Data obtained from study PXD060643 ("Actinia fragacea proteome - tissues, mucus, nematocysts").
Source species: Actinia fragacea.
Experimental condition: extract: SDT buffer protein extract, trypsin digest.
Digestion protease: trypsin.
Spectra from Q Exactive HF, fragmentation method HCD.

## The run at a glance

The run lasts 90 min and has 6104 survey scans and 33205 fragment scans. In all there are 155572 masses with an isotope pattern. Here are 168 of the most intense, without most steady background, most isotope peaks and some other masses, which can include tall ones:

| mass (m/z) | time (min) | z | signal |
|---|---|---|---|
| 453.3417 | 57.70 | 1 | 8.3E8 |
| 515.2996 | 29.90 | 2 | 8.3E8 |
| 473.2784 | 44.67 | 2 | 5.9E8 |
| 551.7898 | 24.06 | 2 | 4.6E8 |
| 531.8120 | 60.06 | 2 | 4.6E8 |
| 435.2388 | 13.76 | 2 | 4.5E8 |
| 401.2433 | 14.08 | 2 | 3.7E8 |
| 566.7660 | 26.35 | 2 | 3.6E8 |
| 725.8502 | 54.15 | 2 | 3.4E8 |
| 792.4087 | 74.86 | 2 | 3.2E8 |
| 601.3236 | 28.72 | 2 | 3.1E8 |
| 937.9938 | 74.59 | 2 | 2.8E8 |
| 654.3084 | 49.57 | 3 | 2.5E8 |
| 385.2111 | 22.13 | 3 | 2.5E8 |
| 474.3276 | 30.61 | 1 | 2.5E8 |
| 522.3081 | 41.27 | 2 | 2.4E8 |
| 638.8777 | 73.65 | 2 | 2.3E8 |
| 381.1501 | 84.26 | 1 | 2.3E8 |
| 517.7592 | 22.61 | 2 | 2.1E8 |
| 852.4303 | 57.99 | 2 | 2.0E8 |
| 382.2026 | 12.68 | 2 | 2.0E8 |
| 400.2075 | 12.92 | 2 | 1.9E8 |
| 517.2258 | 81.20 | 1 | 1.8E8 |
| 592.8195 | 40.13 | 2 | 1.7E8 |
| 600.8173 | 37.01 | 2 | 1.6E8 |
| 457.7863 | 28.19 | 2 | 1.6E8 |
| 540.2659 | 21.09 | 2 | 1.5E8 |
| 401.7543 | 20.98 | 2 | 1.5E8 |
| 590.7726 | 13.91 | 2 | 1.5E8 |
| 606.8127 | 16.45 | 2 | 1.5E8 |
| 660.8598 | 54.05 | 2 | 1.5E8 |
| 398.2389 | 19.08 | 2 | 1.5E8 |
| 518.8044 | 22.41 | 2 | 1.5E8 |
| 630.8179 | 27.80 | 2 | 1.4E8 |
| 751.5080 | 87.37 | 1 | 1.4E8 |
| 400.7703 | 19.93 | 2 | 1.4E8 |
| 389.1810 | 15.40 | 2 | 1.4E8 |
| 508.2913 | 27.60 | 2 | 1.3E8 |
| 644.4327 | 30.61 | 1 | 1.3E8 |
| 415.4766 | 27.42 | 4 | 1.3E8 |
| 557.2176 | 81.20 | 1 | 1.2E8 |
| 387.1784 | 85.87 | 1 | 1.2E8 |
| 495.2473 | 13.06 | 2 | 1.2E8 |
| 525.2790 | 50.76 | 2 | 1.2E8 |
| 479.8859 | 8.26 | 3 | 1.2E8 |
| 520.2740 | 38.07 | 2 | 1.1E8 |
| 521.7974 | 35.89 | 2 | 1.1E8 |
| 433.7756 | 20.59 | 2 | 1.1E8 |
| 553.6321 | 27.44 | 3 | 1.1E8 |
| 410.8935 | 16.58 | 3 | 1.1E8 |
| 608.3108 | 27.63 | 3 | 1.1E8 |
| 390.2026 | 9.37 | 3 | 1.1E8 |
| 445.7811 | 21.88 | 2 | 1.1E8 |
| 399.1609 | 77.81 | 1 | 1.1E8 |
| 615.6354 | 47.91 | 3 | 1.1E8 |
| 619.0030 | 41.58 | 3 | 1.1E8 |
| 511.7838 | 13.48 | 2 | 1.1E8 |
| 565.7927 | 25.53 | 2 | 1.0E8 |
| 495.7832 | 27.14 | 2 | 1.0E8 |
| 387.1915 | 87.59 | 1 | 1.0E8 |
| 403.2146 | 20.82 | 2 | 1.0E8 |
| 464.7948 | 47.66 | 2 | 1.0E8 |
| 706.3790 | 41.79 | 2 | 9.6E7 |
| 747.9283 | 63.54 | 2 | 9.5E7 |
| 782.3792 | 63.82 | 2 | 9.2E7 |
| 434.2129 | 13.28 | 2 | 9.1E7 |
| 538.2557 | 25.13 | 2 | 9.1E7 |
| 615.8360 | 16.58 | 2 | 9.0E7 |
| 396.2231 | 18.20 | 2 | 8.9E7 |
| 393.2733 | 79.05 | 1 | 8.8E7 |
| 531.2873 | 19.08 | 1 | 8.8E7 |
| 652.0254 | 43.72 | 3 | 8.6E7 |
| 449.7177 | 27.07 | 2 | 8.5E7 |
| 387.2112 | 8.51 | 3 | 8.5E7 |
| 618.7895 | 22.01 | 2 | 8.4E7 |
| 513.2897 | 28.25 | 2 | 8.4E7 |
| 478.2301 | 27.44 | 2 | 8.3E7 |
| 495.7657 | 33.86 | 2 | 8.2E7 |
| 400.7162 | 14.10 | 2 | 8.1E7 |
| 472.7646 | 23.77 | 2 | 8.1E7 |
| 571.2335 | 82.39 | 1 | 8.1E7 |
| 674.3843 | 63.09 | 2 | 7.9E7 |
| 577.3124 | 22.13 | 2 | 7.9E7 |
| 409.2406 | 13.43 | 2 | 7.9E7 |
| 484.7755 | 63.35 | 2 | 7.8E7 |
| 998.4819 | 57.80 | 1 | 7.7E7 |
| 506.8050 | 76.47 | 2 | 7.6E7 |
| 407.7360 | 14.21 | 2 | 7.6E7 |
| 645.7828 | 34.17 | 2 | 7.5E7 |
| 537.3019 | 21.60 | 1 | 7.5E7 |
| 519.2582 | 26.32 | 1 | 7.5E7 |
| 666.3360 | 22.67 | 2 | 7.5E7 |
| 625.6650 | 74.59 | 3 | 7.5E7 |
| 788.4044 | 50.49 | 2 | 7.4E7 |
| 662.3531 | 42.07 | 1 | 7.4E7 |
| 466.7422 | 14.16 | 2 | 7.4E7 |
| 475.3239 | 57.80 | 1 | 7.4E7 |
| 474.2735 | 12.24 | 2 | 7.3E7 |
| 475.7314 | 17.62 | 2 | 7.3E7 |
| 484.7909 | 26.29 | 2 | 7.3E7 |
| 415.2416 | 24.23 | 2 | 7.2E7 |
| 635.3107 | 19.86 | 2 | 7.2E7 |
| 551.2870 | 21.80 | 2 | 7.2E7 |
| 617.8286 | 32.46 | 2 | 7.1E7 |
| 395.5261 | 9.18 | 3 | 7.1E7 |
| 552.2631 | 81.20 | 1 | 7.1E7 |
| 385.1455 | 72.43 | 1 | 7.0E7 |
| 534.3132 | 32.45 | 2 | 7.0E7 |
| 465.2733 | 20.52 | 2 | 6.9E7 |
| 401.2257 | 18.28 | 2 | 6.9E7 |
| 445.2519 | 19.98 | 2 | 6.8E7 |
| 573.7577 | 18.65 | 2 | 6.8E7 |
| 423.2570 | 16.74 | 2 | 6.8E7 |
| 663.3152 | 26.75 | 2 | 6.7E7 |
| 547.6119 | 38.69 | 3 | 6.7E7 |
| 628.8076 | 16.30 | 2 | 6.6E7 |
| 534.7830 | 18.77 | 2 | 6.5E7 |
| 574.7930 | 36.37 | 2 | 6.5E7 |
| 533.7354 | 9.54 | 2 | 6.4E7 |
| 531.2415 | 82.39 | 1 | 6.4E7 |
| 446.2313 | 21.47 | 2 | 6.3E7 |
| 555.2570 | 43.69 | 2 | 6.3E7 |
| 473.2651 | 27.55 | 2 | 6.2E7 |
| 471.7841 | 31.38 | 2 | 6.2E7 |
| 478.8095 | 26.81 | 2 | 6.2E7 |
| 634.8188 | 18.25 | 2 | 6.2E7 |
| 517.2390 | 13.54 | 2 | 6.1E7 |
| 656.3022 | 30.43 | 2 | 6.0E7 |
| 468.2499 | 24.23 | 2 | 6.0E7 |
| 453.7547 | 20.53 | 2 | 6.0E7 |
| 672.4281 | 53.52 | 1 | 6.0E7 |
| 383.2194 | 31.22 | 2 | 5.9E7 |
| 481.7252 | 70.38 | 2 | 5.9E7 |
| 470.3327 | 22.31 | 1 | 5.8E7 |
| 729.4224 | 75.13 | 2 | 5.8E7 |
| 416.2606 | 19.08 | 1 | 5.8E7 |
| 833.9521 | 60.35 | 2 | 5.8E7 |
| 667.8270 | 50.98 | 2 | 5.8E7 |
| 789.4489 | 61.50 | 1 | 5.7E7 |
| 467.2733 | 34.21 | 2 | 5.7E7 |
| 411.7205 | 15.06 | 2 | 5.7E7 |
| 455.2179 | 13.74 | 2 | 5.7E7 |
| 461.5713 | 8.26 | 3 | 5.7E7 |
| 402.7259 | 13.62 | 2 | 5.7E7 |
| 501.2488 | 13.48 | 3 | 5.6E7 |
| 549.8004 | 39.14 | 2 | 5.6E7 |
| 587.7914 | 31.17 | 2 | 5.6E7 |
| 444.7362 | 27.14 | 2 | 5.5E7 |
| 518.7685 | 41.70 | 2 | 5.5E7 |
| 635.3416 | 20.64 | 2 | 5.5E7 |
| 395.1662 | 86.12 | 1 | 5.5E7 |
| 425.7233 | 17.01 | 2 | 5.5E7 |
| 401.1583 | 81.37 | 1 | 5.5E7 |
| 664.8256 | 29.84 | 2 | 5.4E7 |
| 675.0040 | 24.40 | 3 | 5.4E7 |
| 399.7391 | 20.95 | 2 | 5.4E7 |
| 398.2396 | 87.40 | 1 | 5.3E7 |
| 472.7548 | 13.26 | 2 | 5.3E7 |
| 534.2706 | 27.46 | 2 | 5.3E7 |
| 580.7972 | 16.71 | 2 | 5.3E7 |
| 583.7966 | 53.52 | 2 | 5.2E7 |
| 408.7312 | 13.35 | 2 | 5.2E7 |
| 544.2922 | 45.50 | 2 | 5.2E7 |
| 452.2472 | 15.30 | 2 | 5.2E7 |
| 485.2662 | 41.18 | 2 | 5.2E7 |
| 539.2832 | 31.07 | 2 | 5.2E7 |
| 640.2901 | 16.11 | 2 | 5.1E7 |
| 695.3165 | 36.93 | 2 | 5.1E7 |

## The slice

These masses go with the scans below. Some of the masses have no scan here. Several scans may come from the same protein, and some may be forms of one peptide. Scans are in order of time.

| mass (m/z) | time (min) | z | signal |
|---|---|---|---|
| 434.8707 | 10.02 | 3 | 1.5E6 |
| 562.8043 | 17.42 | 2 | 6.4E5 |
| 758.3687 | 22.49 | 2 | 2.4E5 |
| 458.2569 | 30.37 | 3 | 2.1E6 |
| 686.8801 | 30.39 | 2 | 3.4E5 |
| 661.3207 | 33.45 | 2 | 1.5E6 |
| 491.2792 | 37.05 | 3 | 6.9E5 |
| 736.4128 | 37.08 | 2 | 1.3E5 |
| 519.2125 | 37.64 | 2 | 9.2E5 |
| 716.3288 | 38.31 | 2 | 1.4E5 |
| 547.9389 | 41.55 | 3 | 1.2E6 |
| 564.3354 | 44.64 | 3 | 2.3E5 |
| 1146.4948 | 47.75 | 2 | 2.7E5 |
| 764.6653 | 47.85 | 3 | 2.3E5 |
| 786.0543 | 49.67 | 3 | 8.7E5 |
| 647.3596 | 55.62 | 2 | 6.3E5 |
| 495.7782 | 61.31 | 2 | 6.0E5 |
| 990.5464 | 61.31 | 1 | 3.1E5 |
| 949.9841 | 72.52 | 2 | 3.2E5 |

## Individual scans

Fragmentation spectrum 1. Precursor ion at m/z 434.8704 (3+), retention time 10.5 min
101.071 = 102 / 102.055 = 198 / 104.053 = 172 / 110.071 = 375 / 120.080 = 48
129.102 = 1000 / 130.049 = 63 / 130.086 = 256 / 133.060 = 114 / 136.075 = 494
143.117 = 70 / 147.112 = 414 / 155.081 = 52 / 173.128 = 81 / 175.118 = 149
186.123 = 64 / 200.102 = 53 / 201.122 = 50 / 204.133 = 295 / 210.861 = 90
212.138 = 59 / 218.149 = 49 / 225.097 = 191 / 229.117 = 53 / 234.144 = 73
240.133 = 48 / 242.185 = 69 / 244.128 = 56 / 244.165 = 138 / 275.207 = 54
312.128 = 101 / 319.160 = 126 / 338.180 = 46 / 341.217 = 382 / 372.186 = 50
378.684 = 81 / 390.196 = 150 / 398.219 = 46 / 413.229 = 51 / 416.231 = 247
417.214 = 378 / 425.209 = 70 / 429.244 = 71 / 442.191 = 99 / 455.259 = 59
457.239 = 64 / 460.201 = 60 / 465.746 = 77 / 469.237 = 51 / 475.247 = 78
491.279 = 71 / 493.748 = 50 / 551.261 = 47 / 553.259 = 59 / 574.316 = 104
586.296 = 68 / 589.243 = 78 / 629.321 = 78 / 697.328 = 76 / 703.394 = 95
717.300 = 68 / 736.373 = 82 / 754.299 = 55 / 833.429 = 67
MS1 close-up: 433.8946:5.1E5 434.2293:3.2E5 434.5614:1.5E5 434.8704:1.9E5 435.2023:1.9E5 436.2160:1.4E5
Rank 1: KDDTEQMNPPK - confident
Assignments:
ion	m/z
immonium Q	101.071
immonium E	102.055
immonium M	104.053
y1-H2O	129.102
y1-NH3	130.086
y1	147.112
b2	244.128
y2	244.165
y3	341.217
b4-H2O	442.191
y4	455.259
b4	460.201
y5	586.296
b5	589.243
y6-NH3	697.328
b6	717.300

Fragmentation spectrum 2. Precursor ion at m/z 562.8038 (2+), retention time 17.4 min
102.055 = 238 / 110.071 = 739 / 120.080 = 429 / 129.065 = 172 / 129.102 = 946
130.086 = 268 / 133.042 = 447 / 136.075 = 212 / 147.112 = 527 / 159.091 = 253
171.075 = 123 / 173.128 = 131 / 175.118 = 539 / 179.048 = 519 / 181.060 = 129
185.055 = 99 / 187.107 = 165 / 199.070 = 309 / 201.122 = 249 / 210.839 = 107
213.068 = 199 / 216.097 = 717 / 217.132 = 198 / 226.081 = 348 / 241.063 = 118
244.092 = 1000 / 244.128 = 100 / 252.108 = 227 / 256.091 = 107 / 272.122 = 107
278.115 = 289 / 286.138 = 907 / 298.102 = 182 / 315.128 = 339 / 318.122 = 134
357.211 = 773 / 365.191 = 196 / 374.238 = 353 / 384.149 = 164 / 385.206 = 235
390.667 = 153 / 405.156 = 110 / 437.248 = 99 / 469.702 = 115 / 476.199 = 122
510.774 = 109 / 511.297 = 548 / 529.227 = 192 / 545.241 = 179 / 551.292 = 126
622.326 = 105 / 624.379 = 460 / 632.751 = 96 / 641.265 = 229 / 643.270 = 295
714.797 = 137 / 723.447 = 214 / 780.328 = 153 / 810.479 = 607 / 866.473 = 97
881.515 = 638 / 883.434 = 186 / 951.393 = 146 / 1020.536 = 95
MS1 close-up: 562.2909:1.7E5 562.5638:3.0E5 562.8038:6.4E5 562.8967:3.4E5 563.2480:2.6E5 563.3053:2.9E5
Rank 1: NEASVLHNLK - tentative; else NEASVIHNLK - tentative
The I/L forms fit the peaks equally well.
Assignments (top candidate):
ion	m/z
immonium E	102.055
immonium H	110.071
y1-H2O	129.102
y1-NH3	130.086
y1	147.112
int(SV)	187.107
a2	216.097
b2-H2O	226.081
b2	244.092
int(HN)	252.108
b3-NH3	298.102
b3	315.128
y3-NH3	357.211
int(LHN)	365.191
y3	374.238
b4-H2O	384.149
int(SVLH)	437.248
y4	511.297
y5	624.379
y6	723.447
y7	810.479
y8	881.515

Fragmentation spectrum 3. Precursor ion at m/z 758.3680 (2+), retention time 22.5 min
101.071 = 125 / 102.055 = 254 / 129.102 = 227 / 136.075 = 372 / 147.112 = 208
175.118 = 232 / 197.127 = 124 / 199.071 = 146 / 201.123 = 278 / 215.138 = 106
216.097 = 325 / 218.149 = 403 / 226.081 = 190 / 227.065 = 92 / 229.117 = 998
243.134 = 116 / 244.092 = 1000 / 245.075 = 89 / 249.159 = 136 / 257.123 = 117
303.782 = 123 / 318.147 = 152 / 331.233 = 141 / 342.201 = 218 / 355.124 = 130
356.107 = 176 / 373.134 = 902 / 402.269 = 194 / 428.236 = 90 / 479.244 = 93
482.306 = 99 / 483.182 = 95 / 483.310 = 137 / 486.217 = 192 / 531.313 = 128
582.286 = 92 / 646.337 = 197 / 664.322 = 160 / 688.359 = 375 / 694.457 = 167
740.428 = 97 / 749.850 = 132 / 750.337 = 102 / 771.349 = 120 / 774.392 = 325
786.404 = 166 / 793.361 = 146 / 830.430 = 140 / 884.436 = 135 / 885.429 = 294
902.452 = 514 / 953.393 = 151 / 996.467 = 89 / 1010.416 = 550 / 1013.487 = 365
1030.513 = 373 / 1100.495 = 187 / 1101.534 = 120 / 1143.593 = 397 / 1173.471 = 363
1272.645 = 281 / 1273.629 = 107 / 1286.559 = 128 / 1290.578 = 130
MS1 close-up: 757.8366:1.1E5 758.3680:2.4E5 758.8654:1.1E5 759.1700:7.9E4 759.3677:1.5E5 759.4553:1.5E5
Rank 1: NEELQQQDEAIAK - confident
Assignments:
ion	m/z
immonium Q	101.071
immonium E	102.055
y1-H2O	129.102
y1	147.112
y2-NH3	201.123
int(EL-CO)	215.138
a2	216.097
y2	218.149
b2-H2O	226.081
b2-NH3	227.065
int(EL)	243.134
b2	244.092
int(DE)	245.075
int(QQ)	257.123
y3	331.233
b3-H2O	355.124
b3-NH3	356.107
b3	373.134
y4	402.269
b4	486.217
y5	531.313
y6	646.337
p-NH3++	749.850
y7	774.392
y8-H2O	884.436
y8-NH3	885.429
y8	902.452
y9-NH3	1013.487
y9	1030.513
y10	1143.593
y11	1272.645

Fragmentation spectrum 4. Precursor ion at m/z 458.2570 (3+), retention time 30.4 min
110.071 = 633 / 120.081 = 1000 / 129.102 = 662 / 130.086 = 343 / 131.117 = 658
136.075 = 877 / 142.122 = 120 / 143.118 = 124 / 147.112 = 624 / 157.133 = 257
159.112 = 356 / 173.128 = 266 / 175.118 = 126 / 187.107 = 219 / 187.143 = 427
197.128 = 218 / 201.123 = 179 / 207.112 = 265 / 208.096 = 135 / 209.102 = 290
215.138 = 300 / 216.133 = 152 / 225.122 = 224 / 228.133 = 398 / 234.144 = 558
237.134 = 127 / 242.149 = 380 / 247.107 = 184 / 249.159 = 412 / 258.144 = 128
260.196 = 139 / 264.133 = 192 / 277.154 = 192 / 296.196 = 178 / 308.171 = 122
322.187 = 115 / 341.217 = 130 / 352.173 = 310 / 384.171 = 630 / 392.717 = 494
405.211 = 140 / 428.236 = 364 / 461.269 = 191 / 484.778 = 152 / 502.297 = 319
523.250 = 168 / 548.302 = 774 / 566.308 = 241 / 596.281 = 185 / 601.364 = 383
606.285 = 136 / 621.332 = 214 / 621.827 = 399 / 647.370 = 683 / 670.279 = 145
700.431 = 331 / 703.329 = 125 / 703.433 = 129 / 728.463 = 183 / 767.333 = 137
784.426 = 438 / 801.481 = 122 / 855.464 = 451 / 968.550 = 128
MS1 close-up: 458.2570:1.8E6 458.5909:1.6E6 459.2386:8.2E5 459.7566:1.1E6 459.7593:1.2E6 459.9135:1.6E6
Rank 1: IQYLAHVSGGLSK - confident
Assignments:
ion	m/z
immonium H	110.071
y1-H2O	129.102
y1-NH3	130.086
immonium Y	136.075
y1	147.112
int(VS-CO)	159.112
int(LS-CO)	173.128
int(VS)	187.107
int(LS)	201.123
int(AH)	209.102
y2-H2O	216.133
b2-NH3	225.122
int(GGL)	228.133
y2	234.144
int(HV)	237.134
b2	242.149
int(YL-CO)	249.159
int(GLS)	258.144
int(YL)	277.154
int(AHV)	308.171
int(LAH)	322.187
y8++	392.717
b3	405.211
y9++	428.236
y5	461.269
y10++	484.778
y6	548.302
y11++	566.308
y12-H2O++	621.332
y12-NH3++	621.827
y7	647.370
y8	784.426
y9	855.464
y10	968.550

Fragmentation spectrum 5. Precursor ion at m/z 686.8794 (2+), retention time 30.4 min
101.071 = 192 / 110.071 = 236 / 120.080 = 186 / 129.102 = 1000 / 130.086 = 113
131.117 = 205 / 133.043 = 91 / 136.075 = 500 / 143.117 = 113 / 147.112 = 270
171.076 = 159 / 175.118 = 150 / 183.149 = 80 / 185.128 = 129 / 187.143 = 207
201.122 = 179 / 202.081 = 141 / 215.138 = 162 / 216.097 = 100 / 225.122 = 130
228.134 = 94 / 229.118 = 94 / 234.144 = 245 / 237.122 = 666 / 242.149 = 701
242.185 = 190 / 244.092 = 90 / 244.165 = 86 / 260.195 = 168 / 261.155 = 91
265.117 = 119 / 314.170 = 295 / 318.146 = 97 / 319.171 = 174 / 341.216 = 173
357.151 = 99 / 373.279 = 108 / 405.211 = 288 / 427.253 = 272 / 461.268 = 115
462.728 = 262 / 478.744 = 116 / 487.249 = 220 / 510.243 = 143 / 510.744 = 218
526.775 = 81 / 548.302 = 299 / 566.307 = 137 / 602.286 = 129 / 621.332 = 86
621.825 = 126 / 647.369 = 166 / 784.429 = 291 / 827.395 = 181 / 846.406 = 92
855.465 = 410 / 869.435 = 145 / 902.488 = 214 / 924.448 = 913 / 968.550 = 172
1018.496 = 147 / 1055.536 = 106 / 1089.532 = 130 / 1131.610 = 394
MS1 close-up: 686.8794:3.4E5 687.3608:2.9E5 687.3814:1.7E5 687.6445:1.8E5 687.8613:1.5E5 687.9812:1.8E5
The same neutral mass as scan 4, in a different charge state and at about the same time. Recurring here: that scan's y2, y5, y6, y7, y8, y9, y10 and y11++.
Rank 1: IQYLAHVSGGLSK - confident
Assignments:
ion	m/z
immonium Q	101.071
immonium H	110.071
y1-H2O	129.102
y1-NH3	130.086
immonium Y	136.075
y1	147.112
int(SGG)	202.081
b2-NH3	225.122
int(GGL)	228.134
y2	234.144
b2	242.149
b3	405.211
y5	461.268
y6	548.302
y11++	566.307
y12-H2O++	621.332
y12-NH3++	621.825
y7	647.369
y8	784.429
y9	855.465
y10	968.550
y11	1131.610

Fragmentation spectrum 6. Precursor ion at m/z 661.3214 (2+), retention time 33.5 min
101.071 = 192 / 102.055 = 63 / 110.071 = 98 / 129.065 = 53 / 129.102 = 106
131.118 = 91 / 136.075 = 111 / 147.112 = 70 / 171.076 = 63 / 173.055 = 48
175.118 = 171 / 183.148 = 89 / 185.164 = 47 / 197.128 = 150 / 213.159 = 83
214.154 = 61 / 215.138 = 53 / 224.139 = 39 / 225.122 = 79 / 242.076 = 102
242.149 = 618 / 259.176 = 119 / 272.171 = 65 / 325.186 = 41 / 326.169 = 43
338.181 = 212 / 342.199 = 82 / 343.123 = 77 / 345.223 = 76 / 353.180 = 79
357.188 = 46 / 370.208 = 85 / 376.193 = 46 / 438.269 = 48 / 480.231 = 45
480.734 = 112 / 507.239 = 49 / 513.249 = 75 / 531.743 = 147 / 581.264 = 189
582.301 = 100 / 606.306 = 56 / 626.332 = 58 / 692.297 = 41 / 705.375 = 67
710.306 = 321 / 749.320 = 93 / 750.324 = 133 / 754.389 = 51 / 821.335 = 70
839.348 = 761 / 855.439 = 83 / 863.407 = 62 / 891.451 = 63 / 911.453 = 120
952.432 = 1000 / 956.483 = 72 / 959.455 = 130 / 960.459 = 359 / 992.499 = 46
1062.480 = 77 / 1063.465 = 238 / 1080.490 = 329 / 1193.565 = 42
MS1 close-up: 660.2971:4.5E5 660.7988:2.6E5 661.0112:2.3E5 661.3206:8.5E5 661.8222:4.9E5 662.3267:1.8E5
Rank 1: GALQLEENEYR - confident
Assignments:
ion	m/z
a2	101.071
immonium E	102.055
b2	129.065
immonium Y	136.075
y1	175.118
a3	214.154
b3-H2O	224.139
b3	242.149
y2	338.181
b4-NH3	353.180
b4	370.208
y8-H2O++	531.743
y4	581.264
y5-H2O	692.297
y5	710.306
y6-H2O	821.335
y6	839.348
y7	952.432
y8-H2O	1062.480
y8-NH3	1063.465
y8	1080.490
y9	1193.565

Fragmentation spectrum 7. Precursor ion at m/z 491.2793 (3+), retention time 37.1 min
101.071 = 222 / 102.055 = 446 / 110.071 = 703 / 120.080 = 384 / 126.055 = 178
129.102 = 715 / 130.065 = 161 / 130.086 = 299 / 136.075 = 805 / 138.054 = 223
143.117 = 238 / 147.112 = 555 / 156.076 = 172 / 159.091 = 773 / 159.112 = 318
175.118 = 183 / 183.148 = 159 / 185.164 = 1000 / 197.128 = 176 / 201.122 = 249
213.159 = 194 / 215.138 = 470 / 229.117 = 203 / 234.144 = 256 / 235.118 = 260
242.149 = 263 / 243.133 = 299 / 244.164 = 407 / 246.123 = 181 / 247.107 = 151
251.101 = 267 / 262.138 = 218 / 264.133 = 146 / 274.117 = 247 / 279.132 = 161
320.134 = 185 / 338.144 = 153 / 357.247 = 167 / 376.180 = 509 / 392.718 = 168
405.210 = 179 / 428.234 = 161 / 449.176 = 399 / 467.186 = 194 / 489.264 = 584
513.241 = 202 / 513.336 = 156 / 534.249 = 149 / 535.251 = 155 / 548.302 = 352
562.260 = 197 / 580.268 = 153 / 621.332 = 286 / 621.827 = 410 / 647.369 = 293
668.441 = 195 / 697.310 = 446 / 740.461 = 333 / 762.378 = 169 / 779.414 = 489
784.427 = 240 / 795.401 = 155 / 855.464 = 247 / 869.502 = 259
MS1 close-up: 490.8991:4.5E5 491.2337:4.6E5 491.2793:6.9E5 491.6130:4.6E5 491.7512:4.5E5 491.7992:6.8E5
Against scan 4, this peptide measures about 99.07 Da heavier. Shared peaks include scan 4's y1, y2, y6, y7, y8, y8++, y9 and y9++.
Rank 1: VIQYLAHVSGGLSK - confident
Assignments:
ion	m/z
immonium Q	101.071
immonium H	110.071
y1-H2O	129.102
y1-NH3	130.086
immonium Y	136.075
y1	147.112
a2	185.164
b2	213.159
y2	234.144
y8++	392.718
int(IQY)	405.210
y9++	428.234
y6	548.302
y12-H2O++	621.332
y12-NH3++	621.827
y7	647.369
y8	784.427
y9	855.464
Likely interfering peptide: EAHELESWINDK (3+), giving y2 262.138, b3 338.144, y3 376.180, b4 467.186, y4 489.264, b5 580.268, y6 762.378

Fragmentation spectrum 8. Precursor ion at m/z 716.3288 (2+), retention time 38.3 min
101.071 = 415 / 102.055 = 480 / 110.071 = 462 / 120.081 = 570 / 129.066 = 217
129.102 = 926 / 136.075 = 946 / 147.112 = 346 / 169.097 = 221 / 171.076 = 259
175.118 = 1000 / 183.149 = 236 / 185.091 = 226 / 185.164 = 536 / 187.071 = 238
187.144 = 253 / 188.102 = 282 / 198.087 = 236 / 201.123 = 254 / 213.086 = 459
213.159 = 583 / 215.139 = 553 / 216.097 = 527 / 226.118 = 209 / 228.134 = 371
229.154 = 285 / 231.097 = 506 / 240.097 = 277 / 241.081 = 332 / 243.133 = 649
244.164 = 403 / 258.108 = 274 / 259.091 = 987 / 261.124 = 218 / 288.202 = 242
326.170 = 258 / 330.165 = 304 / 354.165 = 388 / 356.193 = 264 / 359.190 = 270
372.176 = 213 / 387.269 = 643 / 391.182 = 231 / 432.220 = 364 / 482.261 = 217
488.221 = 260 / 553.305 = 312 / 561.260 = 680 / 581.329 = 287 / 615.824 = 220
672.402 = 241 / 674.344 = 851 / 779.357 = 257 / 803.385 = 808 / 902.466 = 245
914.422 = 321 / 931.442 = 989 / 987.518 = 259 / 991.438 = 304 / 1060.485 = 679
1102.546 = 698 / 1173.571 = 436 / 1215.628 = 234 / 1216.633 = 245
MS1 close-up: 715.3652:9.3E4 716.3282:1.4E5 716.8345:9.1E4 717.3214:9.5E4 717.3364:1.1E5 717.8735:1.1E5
Rank 1: EELEQELEQER - confident
Assignments:
ion	m/z
immonium Q	101.071
a1	102.055
y1	175.118
a2	231.097
b2-H2O	241.081
b2	259.091
b3-H2O	354.165
b3	372.176
y3	432.220
y4	561.260
y5	674.344
y6	803.385
y7-NH3	914.422
y7	931.442
y8	1060.485
y9	1173.571

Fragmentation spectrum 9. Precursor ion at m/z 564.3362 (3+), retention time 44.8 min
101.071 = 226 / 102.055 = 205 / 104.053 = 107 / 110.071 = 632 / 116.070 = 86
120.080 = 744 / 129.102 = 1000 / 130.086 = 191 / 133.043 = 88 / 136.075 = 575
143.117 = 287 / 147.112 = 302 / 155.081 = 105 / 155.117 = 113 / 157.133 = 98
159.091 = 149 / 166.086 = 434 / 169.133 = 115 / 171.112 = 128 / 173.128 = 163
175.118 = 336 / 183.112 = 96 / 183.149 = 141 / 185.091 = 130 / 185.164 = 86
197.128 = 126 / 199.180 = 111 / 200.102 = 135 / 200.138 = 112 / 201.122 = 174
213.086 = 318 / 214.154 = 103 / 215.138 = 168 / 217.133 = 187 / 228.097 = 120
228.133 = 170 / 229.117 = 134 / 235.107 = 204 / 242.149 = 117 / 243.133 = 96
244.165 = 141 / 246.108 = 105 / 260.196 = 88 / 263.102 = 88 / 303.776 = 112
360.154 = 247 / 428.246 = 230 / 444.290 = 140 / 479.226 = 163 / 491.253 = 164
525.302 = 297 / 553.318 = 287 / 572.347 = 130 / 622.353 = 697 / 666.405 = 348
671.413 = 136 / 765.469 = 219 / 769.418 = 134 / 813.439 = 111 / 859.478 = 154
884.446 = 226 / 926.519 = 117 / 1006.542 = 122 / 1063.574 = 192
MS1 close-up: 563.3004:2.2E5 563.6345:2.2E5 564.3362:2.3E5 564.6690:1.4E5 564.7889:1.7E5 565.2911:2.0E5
Rank 1: KAGIIDTNLVLHQLR - fairly confident
Assignments:
ion	m/z
immonium Q	101.071
immonium H	110.071
b3-H2O++	120.080
y1	175.118
b2-NH3	183.112
b2	200.138
int(AGI)	242.149
int(TNLV)	428.246
y4	553.318
y5	666.405
y6	765.469
b8	813.439
b9	926.519

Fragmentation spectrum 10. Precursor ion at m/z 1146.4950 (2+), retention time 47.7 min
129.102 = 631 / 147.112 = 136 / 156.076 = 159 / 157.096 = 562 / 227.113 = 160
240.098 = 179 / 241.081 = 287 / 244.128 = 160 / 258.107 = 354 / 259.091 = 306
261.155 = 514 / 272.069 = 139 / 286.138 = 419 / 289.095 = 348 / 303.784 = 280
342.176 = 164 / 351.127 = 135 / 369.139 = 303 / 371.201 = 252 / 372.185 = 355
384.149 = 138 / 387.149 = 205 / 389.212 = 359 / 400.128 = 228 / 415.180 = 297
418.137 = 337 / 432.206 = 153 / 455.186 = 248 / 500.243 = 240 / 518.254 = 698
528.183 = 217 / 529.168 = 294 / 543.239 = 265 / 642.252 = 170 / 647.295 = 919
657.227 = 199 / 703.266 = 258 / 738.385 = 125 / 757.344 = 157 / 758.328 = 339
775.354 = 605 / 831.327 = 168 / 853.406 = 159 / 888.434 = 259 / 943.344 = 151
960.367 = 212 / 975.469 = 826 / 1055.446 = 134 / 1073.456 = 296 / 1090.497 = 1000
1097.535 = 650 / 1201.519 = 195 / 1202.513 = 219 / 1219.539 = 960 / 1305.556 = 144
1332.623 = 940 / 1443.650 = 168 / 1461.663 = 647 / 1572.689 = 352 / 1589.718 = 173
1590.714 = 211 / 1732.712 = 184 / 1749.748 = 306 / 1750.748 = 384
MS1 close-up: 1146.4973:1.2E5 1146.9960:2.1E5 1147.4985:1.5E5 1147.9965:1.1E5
Rank 1: GVEEQC(+57.02)QELEDSLQEEQNK - confident
Assignments:
ion	m/z
a2	129.102
y1	147.112
b2	157.096
int(EQ-H2O)	240.098
int(EE-H2O)	241.081
y2-NH3	244.128
int(EQ)	258.107
int(EE)	259.091
y2	261.155
b3	286.138
int(QC(+57.02))	289.095
int(EEQ-H2O)	369.139
y3-H2O	371.201
y3-NH3	372.185
int(EEQ)	387.149
y3	389.212
int(EQC(+57.02)-H2O)	400.128
b4	415.180
int(EQC(+57.02))	418.137
y4-H2O	500.243
y4	518.254
b5	543.239
y5	647.295
b6	703.266
y6-H2O	757.344
y6-NH3	758.328
y6	775.354
b7	831.327
y7	888.434
b8-NH3	943.344
b8	960.367
y8	975.469
b9-H2O	1055.446
b9	1073.456
y9	1090.497
y10-H2O	1201.519
y10-H2O 13C	1202.513
y10	1219.539
y11	1332.623
y12-H2O	1443.650
y12	1461.663
y13-NH3	1572.689
y13	1589.718
y13 13C	1590.714
y14-NH3	1732.712
y14	1749.748
y14 13C	1750.748

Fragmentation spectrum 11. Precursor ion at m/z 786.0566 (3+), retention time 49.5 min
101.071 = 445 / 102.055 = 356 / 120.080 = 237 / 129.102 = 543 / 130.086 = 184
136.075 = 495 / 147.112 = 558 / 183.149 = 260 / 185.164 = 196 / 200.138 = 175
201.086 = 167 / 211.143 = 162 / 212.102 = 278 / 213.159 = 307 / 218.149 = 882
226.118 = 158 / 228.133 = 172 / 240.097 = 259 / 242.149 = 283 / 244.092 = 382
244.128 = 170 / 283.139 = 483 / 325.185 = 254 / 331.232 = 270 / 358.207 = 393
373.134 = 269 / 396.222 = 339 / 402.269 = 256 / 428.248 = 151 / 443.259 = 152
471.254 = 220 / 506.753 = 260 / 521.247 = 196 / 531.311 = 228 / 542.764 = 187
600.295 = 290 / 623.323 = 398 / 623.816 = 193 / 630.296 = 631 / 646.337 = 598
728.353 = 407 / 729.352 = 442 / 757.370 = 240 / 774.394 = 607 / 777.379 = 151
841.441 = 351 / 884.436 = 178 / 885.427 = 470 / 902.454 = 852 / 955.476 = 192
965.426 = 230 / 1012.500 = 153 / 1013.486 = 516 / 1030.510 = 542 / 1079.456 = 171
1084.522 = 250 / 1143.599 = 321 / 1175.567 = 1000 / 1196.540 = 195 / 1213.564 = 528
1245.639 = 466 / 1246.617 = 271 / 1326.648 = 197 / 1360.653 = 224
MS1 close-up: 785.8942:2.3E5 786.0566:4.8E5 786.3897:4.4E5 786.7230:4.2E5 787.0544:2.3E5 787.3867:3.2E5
Compared with scan 3, the neutral mass is about 840.43 Da heavier. Shared peaks include scan 3's y3, y4, y5, y6, y7, y8, y9 and y10. Shifted by that mass: scan 3's b2 to 1084.522 (b9 here), b3 to 1213.564 (b10 here), b4 to 1326.648 (b11 here).
Rank 1: DKNIEQLNEELQQQDEAIAK - confident
Assignments:
ion	m/z
immonium Q	101.071
immonium E	102.055
y1-H2O	129.102
y1-NH3	130.086
y1	147.112
y2-H2O	200.138
int(EA)	201.086
y2	218.149
b2-H2O	226.118
int(NI)	228.133
int(QL)	242.149
int(NE)	244.092
b2	244.128
y3	331.232
int(NEE)	373.134
y4	402.269
a4	443.259
b4	471.254
y9-H2O++	506.753
y5	531.311
b9++	542.764
b5	600.295
y6	646.337
b6	728.353
y7-NH3	757.370
y7	774.394
b7	841.441
y8-H2O	884.436
y8-NH3	885.427
y8	902.454
b8	955.476
y9-H2O	1012.500
y9	1030.510
b9	1084.522
y10	1143.599
b10-NH3	1196.540
b10	1213.564
b11	1326.648

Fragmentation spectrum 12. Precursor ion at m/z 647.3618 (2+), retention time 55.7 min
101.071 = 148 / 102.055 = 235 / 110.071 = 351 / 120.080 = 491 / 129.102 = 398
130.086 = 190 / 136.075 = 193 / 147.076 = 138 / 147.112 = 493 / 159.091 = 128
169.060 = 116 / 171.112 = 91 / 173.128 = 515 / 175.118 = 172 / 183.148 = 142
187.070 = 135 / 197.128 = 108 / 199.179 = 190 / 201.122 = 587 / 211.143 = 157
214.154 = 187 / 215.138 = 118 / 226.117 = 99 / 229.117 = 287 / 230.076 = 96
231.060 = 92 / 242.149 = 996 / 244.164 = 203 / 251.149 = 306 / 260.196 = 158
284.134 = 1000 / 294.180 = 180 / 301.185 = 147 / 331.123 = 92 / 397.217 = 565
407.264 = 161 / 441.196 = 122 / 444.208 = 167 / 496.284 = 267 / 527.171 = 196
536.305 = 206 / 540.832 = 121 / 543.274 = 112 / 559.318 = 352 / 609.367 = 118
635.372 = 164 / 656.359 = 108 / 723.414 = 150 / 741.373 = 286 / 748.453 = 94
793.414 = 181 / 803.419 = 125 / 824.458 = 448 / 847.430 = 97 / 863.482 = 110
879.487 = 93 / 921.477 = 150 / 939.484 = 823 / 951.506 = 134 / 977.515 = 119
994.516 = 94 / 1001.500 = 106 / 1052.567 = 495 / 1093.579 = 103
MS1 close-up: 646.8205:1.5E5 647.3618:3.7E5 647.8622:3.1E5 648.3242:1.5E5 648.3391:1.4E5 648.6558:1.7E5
Rank 1: AGIIDTNLVLHQ - confident
Assignments:
ion	m/z
a2	101.071
immonium H	110.071
y1	147.076
a3	214.154
b3	242.149
y2	284.134
int(DTN)	331.123
y3	397.217
int(IDTN)	444.208
y4	496.284
y5	609.367
y6	723.414
y7	824.458
b9-H2O	879.487
y8-H2O	921.477
y8	939.484
y9	1052.567

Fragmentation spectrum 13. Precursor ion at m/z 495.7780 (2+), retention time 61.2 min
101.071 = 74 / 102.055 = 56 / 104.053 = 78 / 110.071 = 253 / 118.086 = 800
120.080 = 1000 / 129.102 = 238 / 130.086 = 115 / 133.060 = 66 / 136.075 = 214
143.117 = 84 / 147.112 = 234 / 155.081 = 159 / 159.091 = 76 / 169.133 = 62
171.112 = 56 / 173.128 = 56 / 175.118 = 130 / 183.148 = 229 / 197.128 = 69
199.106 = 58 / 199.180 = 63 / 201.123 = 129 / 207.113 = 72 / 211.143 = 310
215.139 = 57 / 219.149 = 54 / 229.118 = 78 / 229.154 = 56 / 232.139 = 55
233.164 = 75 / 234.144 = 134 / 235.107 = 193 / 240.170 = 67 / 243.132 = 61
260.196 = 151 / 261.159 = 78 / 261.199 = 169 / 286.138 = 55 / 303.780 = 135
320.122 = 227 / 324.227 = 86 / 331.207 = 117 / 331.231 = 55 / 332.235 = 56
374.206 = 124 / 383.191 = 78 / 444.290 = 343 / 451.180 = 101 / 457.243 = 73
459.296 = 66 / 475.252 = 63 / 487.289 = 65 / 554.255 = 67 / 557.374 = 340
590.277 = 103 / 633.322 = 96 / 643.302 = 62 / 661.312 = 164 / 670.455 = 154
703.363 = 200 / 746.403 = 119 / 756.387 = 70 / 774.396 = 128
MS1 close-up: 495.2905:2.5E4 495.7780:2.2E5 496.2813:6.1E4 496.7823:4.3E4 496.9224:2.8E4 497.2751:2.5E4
Rank 1: LPIYTDAVV - confident
Assignments:
ion	m/z
y1	118.086
immonium Y	136.075
a2	183.148
b2	211.143
int(DAV)	286.138
b3	324.227
int(PIY)	374.206
int(YTDA)	451.180
a4	459.296
int(PIYT)	475.252
b4	487.289
int(PIYTD)	590.277
int(PIYTDA)	661.312
b6	703.363
a7	746.403
b7-H2O	756.387
b7	774.396

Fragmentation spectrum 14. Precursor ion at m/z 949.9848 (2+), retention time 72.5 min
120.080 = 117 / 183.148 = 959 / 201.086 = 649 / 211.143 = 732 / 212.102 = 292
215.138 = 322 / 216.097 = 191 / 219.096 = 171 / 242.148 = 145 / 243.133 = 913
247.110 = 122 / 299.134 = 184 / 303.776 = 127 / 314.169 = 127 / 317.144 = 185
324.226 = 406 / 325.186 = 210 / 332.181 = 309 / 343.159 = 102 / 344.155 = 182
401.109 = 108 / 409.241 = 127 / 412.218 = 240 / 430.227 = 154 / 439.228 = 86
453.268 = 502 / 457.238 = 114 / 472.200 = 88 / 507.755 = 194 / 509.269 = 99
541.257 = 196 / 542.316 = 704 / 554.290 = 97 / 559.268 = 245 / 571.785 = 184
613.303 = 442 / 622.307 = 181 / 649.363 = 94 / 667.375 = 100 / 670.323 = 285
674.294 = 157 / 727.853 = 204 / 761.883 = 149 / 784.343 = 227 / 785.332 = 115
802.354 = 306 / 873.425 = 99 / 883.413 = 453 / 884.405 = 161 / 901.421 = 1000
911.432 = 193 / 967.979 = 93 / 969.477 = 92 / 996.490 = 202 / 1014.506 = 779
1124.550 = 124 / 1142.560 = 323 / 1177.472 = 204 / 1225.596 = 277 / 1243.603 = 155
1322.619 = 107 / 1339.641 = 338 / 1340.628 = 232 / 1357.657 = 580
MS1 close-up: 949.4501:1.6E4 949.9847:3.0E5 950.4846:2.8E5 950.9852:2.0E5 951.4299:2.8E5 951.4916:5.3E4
Rank 1: TGGTLEDQVIQTNPILEA - confident
Assignments:
ion	m/z
int(PI-CO)	183.148
y2-H2O	201.086
int(PI)	211.143
int(NP)	212.102
int(TL)	215.138
b3	216.097
y2	219.096
int(IQ)	242.148
int(LE)	243.133
b4-H2O	299.134
y3-H2O	314.169
b4	317.144
int(PIL)	324.226
int(NPI)	325.186
y3	332.181
int(DQV)	343.159
int(QTN)	344.155
b5-H2O	412.218
b5	430.227
int(PILE)	453.268
int(IQTN)	457.238
int(EDQV)	472.200
b6-H2O	541.257
y5	542.316
b6	559.268
b7	674.294
b8-H2O	784.343
b8-NH3	785.332
b8	802.354
a9	873.425
b9-H2O	883.413
b9	901.421
b10-H2O	996.490
b10	1014.506
b11-H2O	1124.550
b11	1142.560
b12-H2O	1225.596
b12	1243.603
b13-H2O	1339.641
b13-NH3	1340.628
b13	1357.657

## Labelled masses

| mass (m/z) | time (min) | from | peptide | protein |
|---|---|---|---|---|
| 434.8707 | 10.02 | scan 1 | KDDTEQMNPPK | Myosin heavy chain, striated muscle-like isoform X1 (A0A6P8IE54) |
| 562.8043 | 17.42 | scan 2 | NEASVLHNLK (I or L uncertain) | Myosin heavy chain, striated muscle-like isoform X1 (A0A6P8IE54) |
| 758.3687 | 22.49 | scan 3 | NEELQQQDEAIAK | Myosin heavy chain, striated muscle-like isoform X1 (A0A6P8IE54) |
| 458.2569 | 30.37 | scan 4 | IQYLAHVSGGLSK | Myosin heavy chain, striated muscle-like isoform X1 (A0A6P8IE54) |
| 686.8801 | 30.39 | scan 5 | IQYLAHVSGGLSK | Myosin heavy chain, striated muscle-like isoform X1 (A0A6P8IE54) |
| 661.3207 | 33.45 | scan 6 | GALQLEENEYR | Myosin heavy chain, striated muscle-like isoform X1 (A0A6P8IE54) |
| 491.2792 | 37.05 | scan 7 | VIQYLAHVSGGLSK | Myosin heavy chain, striated muscle-like isoform X1 (A0A6P8IE54) |
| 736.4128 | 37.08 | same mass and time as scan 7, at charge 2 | VIQYLAHVSGGLSK | Myosin heavy chain, striated muscle-like isoform X1 (A0A6P8IE54) |
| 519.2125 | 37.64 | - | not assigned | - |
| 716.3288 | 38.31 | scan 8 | EELEQELEQER | Myosin heavy chain, striated muscle-like isoform X1 (A0A6P8IE54) |
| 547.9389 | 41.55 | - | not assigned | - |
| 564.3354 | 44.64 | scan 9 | KAGIIDTNLVLHQLR | Myosin heavy chain, striated muscle-like isoform X1 (A0A6P8IE54) |
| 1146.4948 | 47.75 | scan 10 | GVEEQC(+57.02)QELEDSLQEEQNK | Myosin heavy chain, striated muscle-like isoform X1 (A0A6P8IE54) |
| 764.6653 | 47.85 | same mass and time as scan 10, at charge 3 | GVEEQC(+57.02)QELEDSLQEEQNK | Myosin heavy chain, striated muscle-like isoform X1 (A0A6P8IE54) |
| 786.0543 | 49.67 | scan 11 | DKNIEQLNEELQQQDEAIAK | Myosin heavy chain, striated muscle-like isoform X1 (A0A6P8IE54) |
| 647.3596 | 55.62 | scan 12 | AGIIDTNLVLHQ | Myosin heavy chain, striated muscle-like isoform X1 (A0A6P8IE54) |
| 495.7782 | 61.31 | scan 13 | LPIYTDAVV | Myosin heavy chain, striated muscle-like isoform X1 (A0A6P8IE54) |
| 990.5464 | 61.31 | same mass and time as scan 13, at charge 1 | LPIYTDAVV | Myosin heavy chain, striated muscle-like isoform X1 (A0A6P8IE54) |
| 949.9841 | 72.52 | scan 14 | TGGTLEDQVIQTNPILEA | Myosin heavy chain, striated muscle-like isoform X1 (A0A6P8IE54) |

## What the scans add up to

- Scans 1, 2, 3, 4, 5, 6, 7, 8, 9, 10, 11, 12, 13 and 14: 13 peptides of Myosin heavy chain, striated muscle-like isoform X1 (LOC116299520, A0A6P8IE54, Actinia tenebrosa). These scans cover residues 68-78, 92-101, 126-134, 186-199, 208-225, 671-685, 737-747, 962-981, 988-1006 and 1106-1116 of its 1948 residues.